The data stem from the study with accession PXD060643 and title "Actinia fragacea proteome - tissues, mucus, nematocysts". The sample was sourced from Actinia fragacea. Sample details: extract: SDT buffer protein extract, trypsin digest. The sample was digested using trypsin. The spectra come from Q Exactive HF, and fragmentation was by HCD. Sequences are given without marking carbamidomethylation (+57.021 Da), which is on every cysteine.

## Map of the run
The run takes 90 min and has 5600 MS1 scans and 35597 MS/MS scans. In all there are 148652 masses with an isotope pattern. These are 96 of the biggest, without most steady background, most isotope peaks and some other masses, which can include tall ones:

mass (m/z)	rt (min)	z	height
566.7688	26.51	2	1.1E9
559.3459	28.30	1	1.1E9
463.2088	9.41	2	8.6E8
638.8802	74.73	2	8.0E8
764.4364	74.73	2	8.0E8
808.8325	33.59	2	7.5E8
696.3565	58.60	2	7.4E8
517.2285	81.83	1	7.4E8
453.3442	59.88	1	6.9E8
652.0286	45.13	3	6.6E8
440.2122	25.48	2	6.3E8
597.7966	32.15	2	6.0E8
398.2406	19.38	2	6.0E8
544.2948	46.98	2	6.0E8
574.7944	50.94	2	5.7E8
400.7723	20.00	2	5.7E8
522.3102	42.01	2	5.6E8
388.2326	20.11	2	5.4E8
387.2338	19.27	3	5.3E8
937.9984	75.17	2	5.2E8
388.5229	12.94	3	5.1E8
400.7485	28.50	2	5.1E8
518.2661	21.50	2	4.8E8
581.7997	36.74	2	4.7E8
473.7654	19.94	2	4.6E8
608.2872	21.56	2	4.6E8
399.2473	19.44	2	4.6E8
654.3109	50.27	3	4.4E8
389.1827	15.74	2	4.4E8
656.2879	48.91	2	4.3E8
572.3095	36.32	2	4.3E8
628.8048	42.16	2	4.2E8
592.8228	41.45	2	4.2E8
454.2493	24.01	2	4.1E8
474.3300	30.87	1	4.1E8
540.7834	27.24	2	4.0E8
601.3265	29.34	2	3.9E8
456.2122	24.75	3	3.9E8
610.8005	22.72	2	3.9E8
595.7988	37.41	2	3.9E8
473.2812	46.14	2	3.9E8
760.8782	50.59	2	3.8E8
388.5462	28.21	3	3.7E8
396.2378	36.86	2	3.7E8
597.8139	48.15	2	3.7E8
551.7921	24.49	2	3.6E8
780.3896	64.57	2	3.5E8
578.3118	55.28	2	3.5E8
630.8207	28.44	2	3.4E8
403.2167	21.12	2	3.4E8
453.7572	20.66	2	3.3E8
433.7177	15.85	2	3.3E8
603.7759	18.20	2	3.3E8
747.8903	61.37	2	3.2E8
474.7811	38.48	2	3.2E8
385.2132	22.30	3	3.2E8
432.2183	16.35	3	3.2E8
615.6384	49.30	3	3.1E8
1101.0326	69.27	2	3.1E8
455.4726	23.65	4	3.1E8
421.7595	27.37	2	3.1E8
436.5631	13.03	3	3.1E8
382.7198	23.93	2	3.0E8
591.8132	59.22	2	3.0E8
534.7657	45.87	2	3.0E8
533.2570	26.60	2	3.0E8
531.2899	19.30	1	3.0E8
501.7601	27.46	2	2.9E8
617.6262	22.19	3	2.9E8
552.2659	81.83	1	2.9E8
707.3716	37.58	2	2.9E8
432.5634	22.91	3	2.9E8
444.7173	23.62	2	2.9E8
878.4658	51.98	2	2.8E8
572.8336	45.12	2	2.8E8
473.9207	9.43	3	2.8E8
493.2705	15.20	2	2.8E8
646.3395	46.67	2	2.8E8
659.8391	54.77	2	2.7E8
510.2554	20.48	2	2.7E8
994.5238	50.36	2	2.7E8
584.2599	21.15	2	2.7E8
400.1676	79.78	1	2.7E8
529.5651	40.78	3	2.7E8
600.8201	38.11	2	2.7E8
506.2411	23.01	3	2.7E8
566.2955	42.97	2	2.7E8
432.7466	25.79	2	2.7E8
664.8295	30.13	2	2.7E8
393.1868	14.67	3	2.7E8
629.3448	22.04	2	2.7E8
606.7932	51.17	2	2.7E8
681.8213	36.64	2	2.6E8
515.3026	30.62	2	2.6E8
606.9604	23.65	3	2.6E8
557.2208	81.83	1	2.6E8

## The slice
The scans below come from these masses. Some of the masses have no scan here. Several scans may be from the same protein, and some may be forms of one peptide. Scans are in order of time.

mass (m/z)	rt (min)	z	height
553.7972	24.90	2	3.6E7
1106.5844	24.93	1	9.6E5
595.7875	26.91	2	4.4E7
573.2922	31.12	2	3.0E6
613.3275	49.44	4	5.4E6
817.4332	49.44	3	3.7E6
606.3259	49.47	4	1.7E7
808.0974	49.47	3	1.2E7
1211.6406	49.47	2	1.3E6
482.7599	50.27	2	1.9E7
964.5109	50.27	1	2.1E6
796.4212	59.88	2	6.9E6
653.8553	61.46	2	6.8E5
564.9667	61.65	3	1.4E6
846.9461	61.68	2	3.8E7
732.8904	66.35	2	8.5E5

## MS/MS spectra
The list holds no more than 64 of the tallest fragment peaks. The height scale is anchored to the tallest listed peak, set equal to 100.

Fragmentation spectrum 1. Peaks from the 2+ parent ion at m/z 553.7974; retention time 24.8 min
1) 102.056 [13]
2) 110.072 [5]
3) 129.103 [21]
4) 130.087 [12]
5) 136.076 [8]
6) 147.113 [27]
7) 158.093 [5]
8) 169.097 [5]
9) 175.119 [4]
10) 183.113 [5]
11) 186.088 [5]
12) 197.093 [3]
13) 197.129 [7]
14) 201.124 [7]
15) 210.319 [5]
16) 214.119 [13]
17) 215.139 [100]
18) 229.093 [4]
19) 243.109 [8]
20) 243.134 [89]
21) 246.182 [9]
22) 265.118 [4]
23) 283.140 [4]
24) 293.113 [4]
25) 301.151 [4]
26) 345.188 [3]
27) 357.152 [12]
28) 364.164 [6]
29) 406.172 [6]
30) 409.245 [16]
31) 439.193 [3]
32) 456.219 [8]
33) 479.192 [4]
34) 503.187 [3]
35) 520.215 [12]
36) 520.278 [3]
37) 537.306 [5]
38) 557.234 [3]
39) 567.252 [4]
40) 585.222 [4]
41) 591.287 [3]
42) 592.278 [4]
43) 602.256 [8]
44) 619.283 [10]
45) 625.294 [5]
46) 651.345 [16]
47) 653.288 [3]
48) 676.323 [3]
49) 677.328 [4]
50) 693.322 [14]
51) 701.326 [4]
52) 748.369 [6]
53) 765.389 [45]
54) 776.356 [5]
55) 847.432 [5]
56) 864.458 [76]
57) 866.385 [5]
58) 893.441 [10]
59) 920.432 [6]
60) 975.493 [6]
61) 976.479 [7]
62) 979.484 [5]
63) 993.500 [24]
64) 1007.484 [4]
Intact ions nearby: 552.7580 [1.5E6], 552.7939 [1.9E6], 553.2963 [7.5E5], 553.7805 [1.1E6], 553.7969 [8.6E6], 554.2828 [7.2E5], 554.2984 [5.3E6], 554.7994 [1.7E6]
Suggested sequence: LEVNNQYVK (99%)
From: Aminopeptidase NAALADL1-like (LOC116297040, A0A6P8HXE0, Actinia tenebrosa)
Fragment ions:
a2	215.14
b2	243.13
y7	864.46
y6	765.39
y1	147.11
y8	993.50
y1-H2O	129.10
y5	651.35
y3	409.25
int VN	214.12
immonium E	102.06
y1-NH3	130.09
int NNQY	520.22
int NNQ	357.15
y2	246.18
int VNNQ	456.22
immonium Y	136.08
int NQ	243.11
y8-NH3	976.48
y6-NH3	748.37
y8-H2O	975.49
int NQY	406.17
y7-NH3	847.43
y4	537.31
int NN	229.09
y4-NH3	520.28

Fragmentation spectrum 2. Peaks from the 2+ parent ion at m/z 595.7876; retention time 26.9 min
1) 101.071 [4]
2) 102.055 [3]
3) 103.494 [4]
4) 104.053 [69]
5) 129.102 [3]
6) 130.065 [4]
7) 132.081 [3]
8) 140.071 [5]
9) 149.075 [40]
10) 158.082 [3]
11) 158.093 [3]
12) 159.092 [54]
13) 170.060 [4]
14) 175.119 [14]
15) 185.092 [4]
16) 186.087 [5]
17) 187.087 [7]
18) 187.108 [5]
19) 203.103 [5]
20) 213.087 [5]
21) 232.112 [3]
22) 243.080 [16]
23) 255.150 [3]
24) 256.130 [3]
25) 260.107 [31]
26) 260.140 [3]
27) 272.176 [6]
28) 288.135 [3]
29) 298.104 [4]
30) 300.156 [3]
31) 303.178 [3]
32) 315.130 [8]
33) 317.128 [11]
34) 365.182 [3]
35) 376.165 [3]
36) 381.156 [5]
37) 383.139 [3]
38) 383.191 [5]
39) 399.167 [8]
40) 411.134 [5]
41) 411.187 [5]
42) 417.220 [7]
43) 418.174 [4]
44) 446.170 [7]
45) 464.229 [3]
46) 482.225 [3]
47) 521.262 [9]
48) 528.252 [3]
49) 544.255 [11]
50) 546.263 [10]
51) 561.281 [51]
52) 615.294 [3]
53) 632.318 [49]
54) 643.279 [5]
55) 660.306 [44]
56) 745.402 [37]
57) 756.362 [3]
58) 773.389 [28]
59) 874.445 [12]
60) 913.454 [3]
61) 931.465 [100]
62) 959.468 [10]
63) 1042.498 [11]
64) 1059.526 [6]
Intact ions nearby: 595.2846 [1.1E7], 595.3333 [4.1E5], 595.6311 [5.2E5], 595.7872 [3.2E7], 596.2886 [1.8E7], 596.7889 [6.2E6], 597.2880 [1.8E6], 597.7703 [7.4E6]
Suggested sequence: MQGEIAPASMR (99%)
From: Aminopeptidase NAALADL1-like (LOC116297040, A0A6P8HXE0, Actinia tenebrosa)
Fragment ions:
y9	931.47
immonium M	104.05
y5	561.28
y6	632.32
y7	745.40
b2	260.11
b2-NH3	243.08
y1	175.12
y8	874.45
y10-NH3	1042.50
b3	317.13
y5-NH3	544.26
y10-H2O^2	521.26
int QGE	315.13
b4	446.17
y10	1059.53
int QG	186.09
immonium Q	101.07
a4	418.17
y9-H2O	913.45
int GEI	300.16
a2	232.11
y4	464.23
immonium E	102.06
y3-NH3	376.17
int PAS	256.13
y6-NH3	615.29
y1-NH3	158.09

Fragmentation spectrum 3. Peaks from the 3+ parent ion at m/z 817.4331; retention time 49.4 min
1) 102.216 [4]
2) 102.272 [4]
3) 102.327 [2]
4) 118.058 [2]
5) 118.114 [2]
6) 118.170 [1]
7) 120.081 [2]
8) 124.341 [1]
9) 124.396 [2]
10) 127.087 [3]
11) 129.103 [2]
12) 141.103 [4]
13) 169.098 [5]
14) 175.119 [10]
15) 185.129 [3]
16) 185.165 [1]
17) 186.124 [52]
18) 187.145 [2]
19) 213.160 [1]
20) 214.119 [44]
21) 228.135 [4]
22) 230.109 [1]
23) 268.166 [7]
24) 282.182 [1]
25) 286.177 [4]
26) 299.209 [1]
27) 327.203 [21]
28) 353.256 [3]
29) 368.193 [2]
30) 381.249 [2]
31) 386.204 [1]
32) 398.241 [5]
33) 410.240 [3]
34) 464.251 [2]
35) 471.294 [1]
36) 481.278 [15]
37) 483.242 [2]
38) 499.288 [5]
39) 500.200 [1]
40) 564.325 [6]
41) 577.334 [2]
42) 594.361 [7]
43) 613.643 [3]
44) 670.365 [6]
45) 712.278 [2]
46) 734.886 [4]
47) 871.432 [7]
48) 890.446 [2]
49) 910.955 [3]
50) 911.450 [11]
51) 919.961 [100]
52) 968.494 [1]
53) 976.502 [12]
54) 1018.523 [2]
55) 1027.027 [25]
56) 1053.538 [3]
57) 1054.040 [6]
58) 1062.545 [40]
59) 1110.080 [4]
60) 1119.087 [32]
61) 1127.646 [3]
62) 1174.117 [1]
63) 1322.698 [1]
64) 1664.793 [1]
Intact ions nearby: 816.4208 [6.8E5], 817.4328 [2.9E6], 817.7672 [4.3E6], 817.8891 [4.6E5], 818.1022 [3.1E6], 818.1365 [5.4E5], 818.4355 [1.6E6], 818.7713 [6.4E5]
Suggested sequence: NVIATIPGSEEPDRYVLIGNHR (99%)
From: a variant or close relative of Aminopeptidase NAALADL1-like (LOC116297040, A0A6P8HXE0, Actinia tenebrosa)
Fragment ions:
y16^2	919.96
a2	186.12
b2	214.12
y19^2	1062.55
y20^2	1119.09
y18^2	1027.03
b3	327.20
b5-H2O	481.28
y17^2	976.50
y16-NH3^2	911.45
y1	175.12
int IPG	268.17
b6-H2O	594.36
y9^2	564.33
y11^2	670.37
y19-NH3^2	1054.04
b4	398.24
b5	499.29
y12^2	734.89
int IAT	286.18
y20-H2O^2	1110.08
y16-H2O^2	910.96
int IA	185.13
y19-H2O^2	1053.54
y9	1127.65
y18-NH3^2	1018.52
y4	483.24
a5	471.29
a3	299.21
y11-NH3	1322.70
int VI	213.16
int PGSEE	500.20
int VI-CO	185.17

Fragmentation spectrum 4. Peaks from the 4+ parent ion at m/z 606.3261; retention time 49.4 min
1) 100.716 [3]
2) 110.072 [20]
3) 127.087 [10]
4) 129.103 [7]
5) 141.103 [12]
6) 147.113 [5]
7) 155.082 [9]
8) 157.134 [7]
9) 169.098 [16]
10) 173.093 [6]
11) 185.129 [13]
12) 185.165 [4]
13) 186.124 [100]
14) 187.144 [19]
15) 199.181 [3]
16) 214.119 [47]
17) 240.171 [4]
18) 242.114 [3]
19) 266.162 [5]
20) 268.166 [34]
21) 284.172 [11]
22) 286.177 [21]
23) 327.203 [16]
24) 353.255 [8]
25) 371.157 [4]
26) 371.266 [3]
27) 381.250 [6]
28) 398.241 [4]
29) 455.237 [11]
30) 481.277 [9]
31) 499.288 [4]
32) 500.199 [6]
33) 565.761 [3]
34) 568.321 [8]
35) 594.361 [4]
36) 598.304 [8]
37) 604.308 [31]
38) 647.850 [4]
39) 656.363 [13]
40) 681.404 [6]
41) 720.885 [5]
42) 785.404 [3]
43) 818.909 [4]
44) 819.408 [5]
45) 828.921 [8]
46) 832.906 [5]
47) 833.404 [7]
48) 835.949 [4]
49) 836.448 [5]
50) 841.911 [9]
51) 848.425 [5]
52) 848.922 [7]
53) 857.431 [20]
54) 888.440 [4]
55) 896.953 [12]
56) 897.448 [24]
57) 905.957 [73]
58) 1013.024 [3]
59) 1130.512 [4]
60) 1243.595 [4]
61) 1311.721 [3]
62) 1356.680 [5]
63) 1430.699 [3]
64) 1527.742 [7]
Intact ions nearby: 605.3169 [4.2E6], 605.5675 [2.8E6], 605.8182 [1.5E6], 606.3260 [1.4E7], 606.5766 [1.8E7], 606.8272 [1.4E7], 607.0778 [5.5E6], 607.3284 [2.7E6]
Suggested sequence: NVIATIPGSEEPDRYVLIGNHK (99%)
From: Aminopeptidase NAALADL1-like (LOC116297040, A0A6P8HXE0, Actinia tenebrosa)
Fragment ions:
a2	186.12
y16^2	905.96
b2	214.12
int IPG	268.17
y16^3	604.31
y16-NH3^2	897.45
int IAT	286.18
y15^2	857.43
immonium H	110.07
b3	327.20
y11^2	656.36
int IA	185.13
y16-H2O^2	896.95
y4	455.24
y2	284.17
int PG-CO	127.09
int PG	155.08
b5-H2O	481.28
y5	568.32
y14^2	828.92
int IA-CO	157.13
y1-H2O	129.10
y15-NH3^2	848.92
int PGSEE	500.20
y6	681.40
int AT	173.09
y2-H2O	266.16
y15-H2O^2	848.43
b9-NH3	836.45
y1	147.11
y12^2	720.89
b5	499.29
b4	398.24
int PGSE	371.16
y11-NH3^2	647.85
b6-H2O	594.36
y11	1311.72
y13^2	785.40
int PGS	242.11

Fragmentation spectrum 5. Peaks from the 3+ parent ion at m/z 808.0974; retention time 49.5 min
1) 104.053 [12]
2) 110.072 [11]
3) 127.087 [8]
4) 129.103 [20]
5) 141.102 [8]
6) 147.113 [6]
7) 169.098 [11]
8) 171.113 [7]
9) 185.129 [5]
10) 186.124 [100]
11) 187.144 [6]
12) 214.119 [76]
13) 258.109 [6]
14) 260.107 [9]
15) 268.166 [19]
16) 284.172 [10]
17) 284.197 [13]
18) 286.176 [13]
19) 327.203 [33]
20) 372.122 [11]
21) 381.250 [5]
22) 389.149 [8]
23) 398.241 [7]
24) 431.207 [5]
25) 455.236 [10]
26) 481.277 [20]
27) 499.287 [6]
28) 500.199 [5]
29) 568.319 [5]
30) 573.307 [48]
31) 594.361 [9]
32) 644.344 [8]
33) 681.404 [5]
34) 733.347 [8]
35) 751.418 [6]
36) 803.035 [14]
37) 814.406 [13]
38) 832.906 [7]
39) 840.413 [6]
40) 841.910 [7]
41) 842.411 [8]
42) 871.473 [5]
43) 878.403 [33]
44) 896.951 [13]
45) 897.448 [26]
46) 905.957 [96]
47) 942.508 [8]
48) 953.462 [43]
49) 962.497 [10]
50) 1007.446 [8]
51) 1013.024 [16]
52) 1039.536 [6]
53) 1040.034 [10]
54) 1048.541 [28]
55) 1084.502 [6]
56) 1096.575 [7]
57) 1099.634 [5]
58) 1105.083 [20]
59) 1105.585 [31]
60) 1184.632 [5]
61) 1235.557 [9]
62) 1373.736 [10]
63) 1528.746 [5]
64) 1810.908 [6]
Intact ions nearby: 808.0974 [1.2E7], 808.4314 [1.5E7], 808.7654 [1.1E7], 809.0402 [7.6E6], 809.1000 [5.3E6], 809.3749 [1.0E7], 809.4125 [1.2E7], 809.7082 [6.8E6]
Same neutral mass as scan 4, in a different charge state and at about the same time. Shared peaks include scan 4's b4, b5, y1, y2, y4, y5, y6 and y16^2.
Suggested sequence: NVIATIPGSEEPDRYVLIGNHK (99%)
From: Aminopeptidase NAALADL1-like (LOC116297040, A0A6P8HXE0, Actinia tenebrosa)
Fragment ions:
a2	186.12
y16^2	905.96
b2	214.12
b3	327.20
y20^2 iso1	1105.59
y19^2	1048.54
y16-NH3^2	897.45
y1-H2O	129.10
b5-H2O	481.28
y20^2	1105.08
int IPG	268.17
int VIA	284.20
int IAT	286.18
y16-H2O^2	896.95
immonium H	110.07
y2	284.17
y17^2	962.50
y4	455.24
y19-NH3^2	1040.03
b6-H2O	594.36
y20-NH3^2	1096.58
b4	398.24
int IG	171.11
y19-H2O^2	1039.54
y16	1810.91
b5	499.29
y1	147.11
int PGSEE	500.20
y9	1099.63
y5	568.32
y6	681.40
int IA	185.13

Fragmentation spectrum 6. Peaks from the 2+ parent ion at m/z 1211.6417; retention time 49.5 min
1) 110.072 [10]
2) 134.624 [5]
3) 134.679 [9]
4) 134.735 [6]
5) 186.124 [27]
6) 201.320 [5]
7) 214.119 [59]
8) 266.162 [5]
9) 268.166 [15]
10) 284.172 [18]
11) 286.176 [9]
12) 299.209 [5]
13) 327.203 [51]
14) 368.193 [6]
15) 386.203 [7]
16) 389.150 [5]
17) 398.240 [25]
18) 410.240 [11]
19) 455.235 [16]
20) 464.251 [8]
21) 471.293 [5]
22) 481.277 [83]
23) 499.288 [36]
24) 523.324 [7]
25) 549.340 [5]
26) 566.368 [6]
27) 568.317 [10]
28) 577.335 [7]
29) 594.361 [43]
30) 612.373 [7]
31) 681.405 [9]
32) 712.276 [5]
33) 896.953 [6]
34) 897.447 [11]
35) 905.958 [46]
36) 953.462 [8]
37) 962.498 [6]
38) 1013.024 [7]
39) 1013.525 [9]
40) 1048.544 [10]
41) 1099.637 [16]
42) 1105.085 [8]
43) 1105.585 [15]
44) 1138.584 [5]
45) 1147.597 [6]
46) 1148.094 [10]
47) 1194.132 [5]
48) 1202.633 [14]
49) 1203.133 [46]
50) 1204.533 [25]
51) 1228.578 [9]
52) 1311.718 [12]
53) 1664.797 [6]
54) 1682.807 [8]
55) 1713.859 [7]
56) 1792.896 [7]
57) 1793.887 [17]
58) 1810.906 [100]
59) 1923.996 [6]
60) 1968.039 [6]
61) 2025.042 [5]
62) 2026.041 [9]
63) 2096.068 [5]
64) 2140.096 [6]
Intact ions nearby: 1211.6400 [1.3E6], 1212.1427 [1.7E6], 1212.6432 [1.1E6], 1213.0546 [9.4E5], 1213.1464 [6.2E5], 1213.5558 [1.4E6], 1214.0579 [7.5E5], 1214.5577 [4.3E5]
Same neutral mass as scan 5, in a different charge state and at about the same time. The peaks in common include that scan's y5, y6, y9, y16, y16^2, y17^2, y19^2 and y20^2.
Suggested sequence: NVIATIPGSEEPDRYVLIGNHK (99%)
From: Aminopeptidase NAALADL1-like (LOC116297040, A0A6P8HXE0, Actinia tenebrosa)
Fragment ions:
y16	1810.91
b5-H2O	481.28
b2	214.12
b3	327.20
y16^2	905.96
precursor-NH3^2	1203.13
b6-H2O	594.36
b5	499.29
a2	186.12
b4	398.24
y2	284.17
y16-NH3	1793.89
y9	1099.64
y4	455.24
y20^2 iso1	1105.59
int IPG	268.17
precursor-H2O^2	1202.63
y11	1311.72
y16-NH3^2	897.45
y19^2	1048.54
immonium H	110.07
y5	568.32
y6	681.41
int IAT	286.18
y20^2	1105.09
y15	1713.86
y16-H2O	1792.90
b6	612.37
y16-H2O^2	896.95
y17^2	962.50
y17	1924.00
b18	1968.04
y2-H2O	266.16
a5	471.29
y19	2096.07
b21^2	1138.58
a3	299.21

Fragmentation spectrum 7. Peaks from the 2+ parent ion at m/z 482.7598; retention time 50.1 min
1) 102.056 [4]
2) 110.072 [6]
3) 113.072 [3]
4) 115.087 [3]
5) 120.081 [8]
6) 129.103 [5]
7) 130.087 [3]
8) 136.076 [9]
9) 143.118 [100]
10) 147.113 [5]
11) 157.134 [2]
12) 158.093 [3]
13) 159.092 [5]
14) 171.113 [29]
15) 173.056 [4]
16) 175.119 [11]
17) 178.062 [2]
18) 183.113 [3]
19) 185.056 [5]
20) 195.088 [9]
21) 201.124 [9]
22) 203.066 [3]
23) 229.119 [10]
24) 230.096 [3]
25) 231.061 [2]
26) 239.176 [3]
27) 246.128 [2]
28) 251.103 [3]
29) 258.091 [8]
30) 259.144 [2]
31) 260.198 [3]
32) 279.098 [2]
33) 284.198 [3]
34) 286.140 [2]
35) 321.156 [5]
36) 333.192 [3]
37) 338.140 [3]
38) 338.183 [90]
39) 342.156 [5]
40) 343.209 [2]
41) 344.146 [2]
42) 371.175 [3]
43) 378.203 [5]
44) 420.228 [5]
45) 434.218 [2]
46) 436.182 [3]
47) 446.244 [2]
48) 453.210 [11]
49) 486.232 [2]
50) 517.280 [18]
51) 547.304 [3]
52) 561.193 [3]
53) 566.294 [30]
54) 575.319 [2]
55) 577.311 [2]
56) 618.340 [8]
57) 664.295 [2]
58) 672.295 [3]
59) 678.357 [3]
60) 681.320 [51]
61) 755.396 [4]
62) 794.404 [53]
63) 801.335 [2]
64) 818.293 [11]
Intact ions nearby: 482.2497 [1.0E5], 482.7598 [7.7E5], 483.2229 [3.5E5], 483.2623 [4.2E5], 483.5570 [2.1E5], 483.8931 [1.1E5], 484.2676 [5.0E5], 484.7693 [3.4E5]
Suggested sequence: GILDIDYR (99%)
From: Aminopeptidase NAALADL1-like (LOC116297040, A0A6P8HXE0, Actinia tenebrosa)
Fragment ions:
a2	143.12
y2	338.18
y6	794.40
y5	681.32
y4	566.29
b2	171.11
y1	175.12
y3	453.21
int LD	229.12
immonium Y	136.08
int LD-CO	201.12
y2-NH3	321.16
y1-NH3	158.09
int DY-CO	251.10
b3	284.20
y3-NH3	436.18
int DID	344.15
y5-NH3	664.30
int DY	279.10

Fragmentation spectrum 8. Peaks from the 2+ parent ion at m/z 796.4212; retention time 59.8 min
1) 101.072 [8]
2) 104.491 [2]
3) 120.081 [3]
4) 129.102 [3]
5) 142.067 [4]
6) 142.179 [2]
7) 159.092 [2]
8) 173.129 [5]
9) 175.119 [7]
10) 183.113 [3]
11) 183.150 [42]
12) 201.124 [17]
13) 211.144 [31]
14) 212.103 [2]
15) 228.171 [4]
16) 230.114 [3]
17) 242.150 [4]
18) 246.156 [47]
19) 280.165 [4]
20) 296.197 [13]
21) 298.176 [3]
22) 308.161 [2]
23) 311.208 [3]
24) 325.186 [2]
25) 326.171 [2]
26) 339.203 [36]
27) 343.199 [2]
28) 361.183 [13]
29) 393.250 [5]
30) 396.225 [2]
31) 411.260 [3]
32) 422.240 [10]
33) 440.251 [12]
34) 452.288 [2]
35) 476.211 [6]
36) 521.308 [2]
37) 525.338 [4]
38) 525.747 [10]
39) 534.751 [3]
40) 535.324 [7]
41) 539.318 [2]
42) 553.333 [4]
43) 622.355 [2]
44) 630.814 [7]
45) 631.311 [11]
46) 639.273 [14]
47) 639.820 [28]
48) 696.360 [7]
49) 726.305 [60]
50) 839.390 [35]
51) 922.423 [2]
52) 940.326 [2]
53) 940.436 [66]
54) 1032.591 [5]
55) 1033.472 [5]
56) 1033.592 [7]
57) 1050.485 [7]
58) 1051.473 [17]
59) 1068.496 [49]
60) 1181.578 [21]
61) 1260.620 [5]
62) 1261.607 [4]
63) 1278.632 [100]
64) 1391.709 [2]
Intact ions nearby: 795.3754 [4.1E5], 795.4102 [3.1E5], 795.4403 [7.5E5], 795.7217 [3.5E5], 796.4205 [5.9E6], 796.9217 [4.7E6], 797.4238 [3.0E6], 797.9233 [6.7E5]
Suggested sequence: LSIPLQTISYDDAR (99%)
From: Aminopeptidase NAALADL1-like (LOC116297040, A0A6P8HXE0, Actinia tenebrosa)
Fragment ions:
y11	1278.63
y8	940.44
y6	726.31
y9	1068.50
y2	246.16
int IP-CO	183.15
int PLQ	339.20
y7	839.39
int IP	211.14
y11^2	639.82
y10	1181.58
y9-NH3	1051.47
b2	201.12
y5	639.27
y3	361.18
b3-H2O	296.20
int PLQT	440.25
y11-NH3^2	631.31
y9-H2O^2	525.75
immonium Q	101.07
y9-H2O	1050.49
y12^2	696.36
y11-H2O^2	630.81
y1	175.12
y4	476.21
a2	173.13
y11-H2O	1260.62
b4-H2O	393.25
int LQ	242.15
int SIP-H2O	280.17
int PLQTI	553.33
y11-NH3	1261.61
b2-H2O	183.11
int QT	230.11
b4	411.26
int SIP	298.18
y9^2	534.75
int QT-H2O	212.10
y8-H2O	922.42
int LQT-H2O	325.19
y12	1391.71
int IPLQ	452.29
int LQT	343.20

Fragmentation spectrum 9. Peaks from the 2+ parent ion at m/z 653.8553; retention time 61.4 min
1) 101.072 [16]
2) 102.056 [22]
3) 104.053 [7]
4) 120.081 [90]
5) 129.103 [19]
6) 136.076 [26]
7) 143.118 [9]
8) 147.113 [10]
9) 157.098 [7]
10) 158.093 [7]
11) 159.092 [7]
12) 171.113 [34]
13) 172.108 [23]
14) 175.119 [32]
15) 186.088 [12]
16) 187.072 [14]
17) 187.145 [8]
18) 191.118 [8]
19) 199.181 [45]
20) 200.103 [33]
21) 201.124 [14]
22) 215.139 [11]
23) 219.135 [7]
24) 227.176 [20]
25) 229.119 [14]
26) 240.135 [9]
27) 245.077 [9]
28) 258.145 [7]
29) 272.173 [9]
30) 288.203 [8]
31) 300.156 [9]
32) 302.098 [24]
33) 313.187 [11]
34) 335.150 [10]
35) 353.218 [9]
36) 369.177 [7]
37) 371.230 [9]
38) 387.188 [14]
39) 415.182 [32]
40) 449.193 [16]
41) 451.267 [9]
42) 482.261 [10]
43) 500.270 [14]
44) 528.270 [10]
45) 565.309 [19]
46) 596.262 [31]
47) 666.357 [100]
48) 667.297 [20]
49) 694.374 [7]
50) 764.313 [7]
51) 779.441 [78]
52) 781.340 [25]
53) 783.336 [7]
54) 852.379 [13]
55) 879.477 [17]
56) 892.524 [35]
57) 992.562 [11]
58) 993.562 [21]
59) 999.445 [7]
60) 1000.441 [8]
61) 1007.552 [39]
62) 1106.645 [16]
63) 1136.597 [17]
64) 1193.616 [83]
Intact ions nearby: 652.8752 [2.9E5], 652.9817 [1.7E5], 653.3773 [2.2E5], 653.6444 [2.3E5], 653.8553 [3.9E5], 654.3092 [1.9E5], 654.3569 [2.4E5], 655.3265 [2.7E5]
Suggested sequence: IGEDLITNYIR (99%)
From: Aminopeptidase NAALADL1-like (LOC116297040, A0A6P8HXE0, Actinia tenebrosa)
Fragment ions:
y5	666.36
y10	1193.62
y6	779.44
int LI-CO	199.18
y8	1007.55
y7	892.52
b2	171.11
y1	175.12
b4	415.18
immonium Y	136.08
int GED	302.10
immonium E	102.06
int LI	227.18
y4	565.31
y9	1136.60
int DL-CO	201.12
int GE	187.07
int DL	229.12
a4	387.19
a5	500.27
int IT	215.14
b5	528.27
int ED	245.08
a2	143.12
b3	300.16
y3	451.27
y2	288.20
int IT-CO	187.15
y1-NH3	158.09

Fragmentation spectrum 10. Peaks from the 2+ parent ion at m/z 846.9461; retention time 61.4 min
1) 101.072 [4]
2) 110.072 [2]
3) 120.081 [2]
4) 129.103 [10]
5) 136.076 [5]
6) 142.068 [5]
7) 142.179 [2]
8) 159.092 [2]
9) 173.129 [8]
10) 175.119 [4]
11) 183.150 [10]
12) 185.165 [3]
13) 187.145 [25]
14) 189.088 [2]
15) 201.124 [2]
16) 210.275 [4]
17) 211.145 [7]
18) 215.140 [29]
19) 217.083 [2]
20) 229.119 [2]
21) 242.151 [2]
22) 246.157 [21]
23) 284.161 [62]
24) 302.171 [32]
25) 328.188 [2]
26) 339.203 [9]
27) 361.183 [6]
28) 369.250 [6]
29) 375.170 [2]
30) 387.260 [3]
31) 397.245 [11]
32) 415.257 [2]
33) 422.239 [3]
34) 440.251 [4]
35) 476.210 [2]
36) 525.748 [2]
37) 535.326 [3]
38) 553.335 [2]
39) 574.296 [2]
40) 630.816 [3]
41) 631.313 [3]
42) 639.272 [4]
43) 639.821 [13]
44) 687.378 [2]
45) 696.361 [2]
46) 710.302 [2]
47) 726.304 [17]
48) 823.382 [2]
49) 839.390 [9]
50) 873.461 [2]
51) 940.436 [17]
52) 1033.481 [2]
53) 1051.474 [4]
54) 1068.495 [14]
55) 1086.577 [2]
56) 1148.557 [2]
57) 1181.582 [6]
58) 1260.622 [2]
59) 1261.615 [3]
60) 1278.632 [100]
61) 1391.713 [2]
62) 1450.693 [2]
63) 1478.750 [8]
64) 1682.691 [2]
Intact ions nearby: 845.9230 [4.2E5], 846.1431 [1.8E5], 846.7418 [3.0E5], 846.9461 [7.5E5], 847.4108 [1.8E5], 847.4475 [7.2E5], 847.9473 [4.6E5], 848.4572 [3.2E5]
Relative to scan 8, the neutral mass is about 101.05 Da heavier. The peaks in common include scan 8's y7, y8, y9, y10, y11, y11^2, y12 and y12^2. Shifted by that mass: that scan's b2 to 302.17 (b3 here).
Suggested sequence: TLSIPLQTISYDDAR (99%)
From: Aminopeptidase NAALADL1-like (LOC116297040, A0A6P8HXE0, Actinia tenebrosa)
Fragment ions:
y11	1278.63
b3-H2O	284.16
b3	302.17
b2	215.14
a2	187.15
y2	246.16
y8	940.44
y6	726.30
y9	1068.50
y11^2	639.82
b4-H2O	397.25
int IP-CO	183.15
int PLQ	339.20
y7	839.39
y13	1478.75
int LS-CO	173.13
int IP	211.15
y3	361.18
y10	1181.58
immonium Y	136.08
y1	175.12
immonium Q	101.07
y5	639.27
y9-NH3	1051.47
int PLQT	440.25
y11-NH3^2	631.31
a4	387.26
y11-H2O^2	630.82
y11-NH3	1261.62
y12^2	696.36
int LS	201.12
y12	1391.71
y11-H2O	1260.62
int LQ	242.15
y9-H2O^2	525.75
y4	476.21
int PLQTI	553.34
b4	415.26

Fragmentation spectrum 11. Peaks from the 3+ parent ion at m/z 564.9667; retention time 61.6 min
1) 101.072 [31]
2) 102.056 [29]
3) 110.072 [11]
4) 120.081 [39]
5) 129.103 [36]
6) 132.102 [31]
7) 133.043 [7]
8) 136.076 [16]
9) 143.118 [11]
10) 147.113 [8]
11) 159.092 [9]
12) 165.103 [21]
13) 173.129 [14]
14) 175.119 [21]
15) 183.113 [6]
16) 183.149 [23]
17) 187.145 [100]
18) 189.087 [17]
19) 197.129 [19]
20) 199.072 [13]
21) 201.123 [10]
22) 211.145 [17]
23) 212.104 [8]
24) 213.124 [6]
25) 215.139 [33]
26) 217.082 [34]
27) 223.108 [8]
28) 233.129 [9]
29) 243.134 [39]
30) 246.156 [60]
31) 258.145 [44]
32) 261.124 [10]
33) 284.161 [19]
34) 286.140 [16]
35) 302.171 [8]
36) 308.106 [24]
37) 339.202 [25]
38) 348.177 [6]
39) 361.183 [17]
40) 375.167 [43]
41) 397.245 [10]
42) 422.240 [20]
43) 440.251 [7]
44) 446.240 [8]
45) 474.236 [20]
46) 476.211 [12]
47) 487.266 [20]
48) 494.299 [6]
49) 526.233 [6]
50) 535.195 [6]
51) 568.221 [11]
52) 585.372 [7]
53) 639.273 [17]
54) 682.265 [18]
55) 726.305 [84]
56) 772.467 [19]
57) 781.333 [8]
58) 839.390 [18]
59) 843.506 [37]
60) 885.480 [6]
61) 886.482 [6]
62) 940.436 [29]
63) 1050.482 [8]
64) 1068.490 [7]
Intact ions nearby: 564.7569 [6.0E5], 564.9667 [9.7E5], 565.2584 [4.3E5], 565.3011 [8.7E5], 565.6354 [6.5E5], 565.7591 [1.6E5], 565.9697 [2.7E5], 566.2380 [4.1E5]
The same neutral mass as scan 10, at another charge and at about the same time. The peaks in common include that scan's y2, y3, y4, y5, y6, y7, y8 and y9.
Suggested sequence: TLSIPLQTISYDDAR (99%)
From: Aminopeptidase NAALADL1-like (LOC116297040, A0A6P8HXE0, Actinia tenebrosa)
Fragment ions:
a2	187.15
y6	726.31
y2	246.16
b2	215.14
immonium Q	101.07
y8	940.44
int PLQ	339.20
y1	175.12
b3-H2O	284.16
b2-H2O	197.13
y7	839.39
y3	361.18
y5	639.27
immonium Y	136.08
y4	476.21
b4-H2O	397.25
b3	302.17
y9-H2O	1050.48
int PLQT	440.25
y9	1068.49
b5-H2O	494.30
y9-NH3^2	526.23

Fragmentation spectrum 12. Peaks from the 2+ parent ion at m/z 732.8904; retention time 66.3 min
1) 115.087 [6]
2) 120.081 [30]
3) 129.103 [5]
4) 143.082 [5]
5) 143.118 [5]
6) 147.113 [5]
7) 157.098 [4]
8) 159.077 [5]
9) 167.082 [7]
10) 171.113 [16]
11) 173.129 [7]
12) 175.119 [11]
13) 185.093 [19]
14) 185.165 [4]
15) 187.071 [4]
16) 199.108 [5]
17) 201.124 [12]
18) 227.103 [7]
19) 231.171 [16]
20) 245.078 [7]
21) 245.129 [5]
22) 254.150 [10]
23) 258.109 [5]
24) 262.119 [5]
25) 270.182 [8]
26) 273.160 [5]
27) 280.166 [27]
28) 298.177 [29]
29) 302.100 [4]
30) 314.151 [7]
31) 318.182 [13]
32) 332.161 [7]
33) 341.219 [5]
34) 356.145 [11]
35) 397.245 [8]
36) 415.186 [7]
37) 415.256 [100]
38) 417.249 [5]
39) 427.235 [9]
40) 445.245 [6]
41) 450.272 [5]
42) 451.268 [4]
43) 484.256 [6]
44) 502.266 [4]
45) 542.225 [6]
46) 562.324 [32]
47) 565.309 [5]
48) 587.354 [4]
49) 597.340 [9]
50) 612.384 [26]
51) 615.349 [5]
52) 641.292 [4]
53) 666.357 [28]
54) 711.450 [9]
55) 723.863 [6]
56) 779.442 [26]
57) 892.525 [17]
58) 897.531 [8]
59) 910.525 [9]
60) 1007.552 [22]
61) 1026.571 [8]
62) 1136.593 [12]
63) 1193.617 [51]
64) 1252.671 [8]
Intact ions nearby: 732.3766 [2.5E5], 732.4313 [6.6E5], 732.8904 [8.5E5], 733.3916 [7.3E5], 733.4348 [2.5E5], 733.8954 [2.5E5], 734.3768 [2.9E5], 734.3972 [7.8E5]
Compared with scan 9, the neutral mass is about 158.07 Da heavier. Recurring here: that scan's y3, y4, y5, y6, y7, y8, y9 and y10.
Suggested sequence: ASIGEDLITNYIR (99%)
From: Aminopeptidase NAALADL1-like (LOC116297040, A0A6P8HXE0, Actinia tenebrosa)
Fragment ions:
y10	1193.62
y5	666.36
y6	779.44
y8	1007.55
y7	892.53
y9	1136.59
y1	175.12
b3-H2O	254.15
int IGED	415.19
b2	159.08
y4	565.31
y3	451.27
int GED	302.10

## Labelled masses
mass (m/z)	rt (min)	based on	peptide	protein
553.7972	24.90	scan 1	LEVNNQYVK	Aminopeptidase NAALADL1-like (A0A6P8HXE0)
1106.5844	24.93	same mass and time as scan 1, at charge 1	LEVNNQYVK	Aminopeptidase NAALADL1-like (A0A6P8HXE0)
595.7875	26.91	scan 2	MQGEIAPASMR	Aminopeptidase NAALADL1-like (A0A6P8HXE0)
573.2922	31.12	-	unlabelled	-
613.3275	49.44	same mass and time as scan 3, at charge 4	NVIATIPGSEEPDRYVLIGNHR	a variant or close relative of Aminopeptidase NAALADL1-like (A0A6P8HXE0)
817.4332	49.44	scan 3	NVIATIPGSEEPDRYVLIGNHR	a variant or close relative of Aminopeptidase NAALADL1-like (A0A6P8HXE0)
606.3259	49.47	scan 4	NVIATIPGSEEPDRYVLIGNHK	Aminopeptidase NAALADL1-like (A0A6P8HXE0)
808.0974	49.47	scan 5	NVIATIPGSEEPDRYVLIGNHK	Aminopeptidase NAALADL1-like (A0A6P8HXE0)
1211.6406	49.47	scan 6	NVIATIPGSEEPDRYVLIGNHK	Aminopeptidase NAALADL1-like (A0A6P8HXE0)
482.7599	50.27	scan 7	GILDIDYR	Aminopeptidase NAALADL1-like (A0A6P8HXE0)
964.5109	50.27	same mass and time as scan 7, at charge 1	GILDIDYR	Aminopeptidase NAALADL1-like (A0A6P8HXE0)
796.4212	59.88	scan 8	LSIPLQTISYDDAR	Aminopeptidase NAALADL1-like (A0A6P8HXE0)
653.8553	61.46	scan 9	IGEDLITNYIR	Aminopeptidase NAALADL1-like (A0A6P8HXE0)
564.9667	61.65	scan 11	TLSIPLQTISYDDAR	Aminopeptidase NAALADL1-like (A0A6P8HXE0)
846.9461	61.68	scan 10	TLSIPLQTISYDDAR	Aminopeptidase NAALADL1-like (A0A6P8HXE0)
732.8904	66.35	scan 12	ASIGEDLITNYIR	Aminopeptidase NAALADL1-like (A0A6P8HXE0)

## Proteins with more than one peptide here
- Scans 1, 2, 3, 4, 5, 6, 7, 8, 9, 10, 11 and 12: 9 peptides of Aminopeptidase NAALADL1-like (LOC116297040, A0A6P8HXE0, Actinia tenebrosa) or of its close relatives.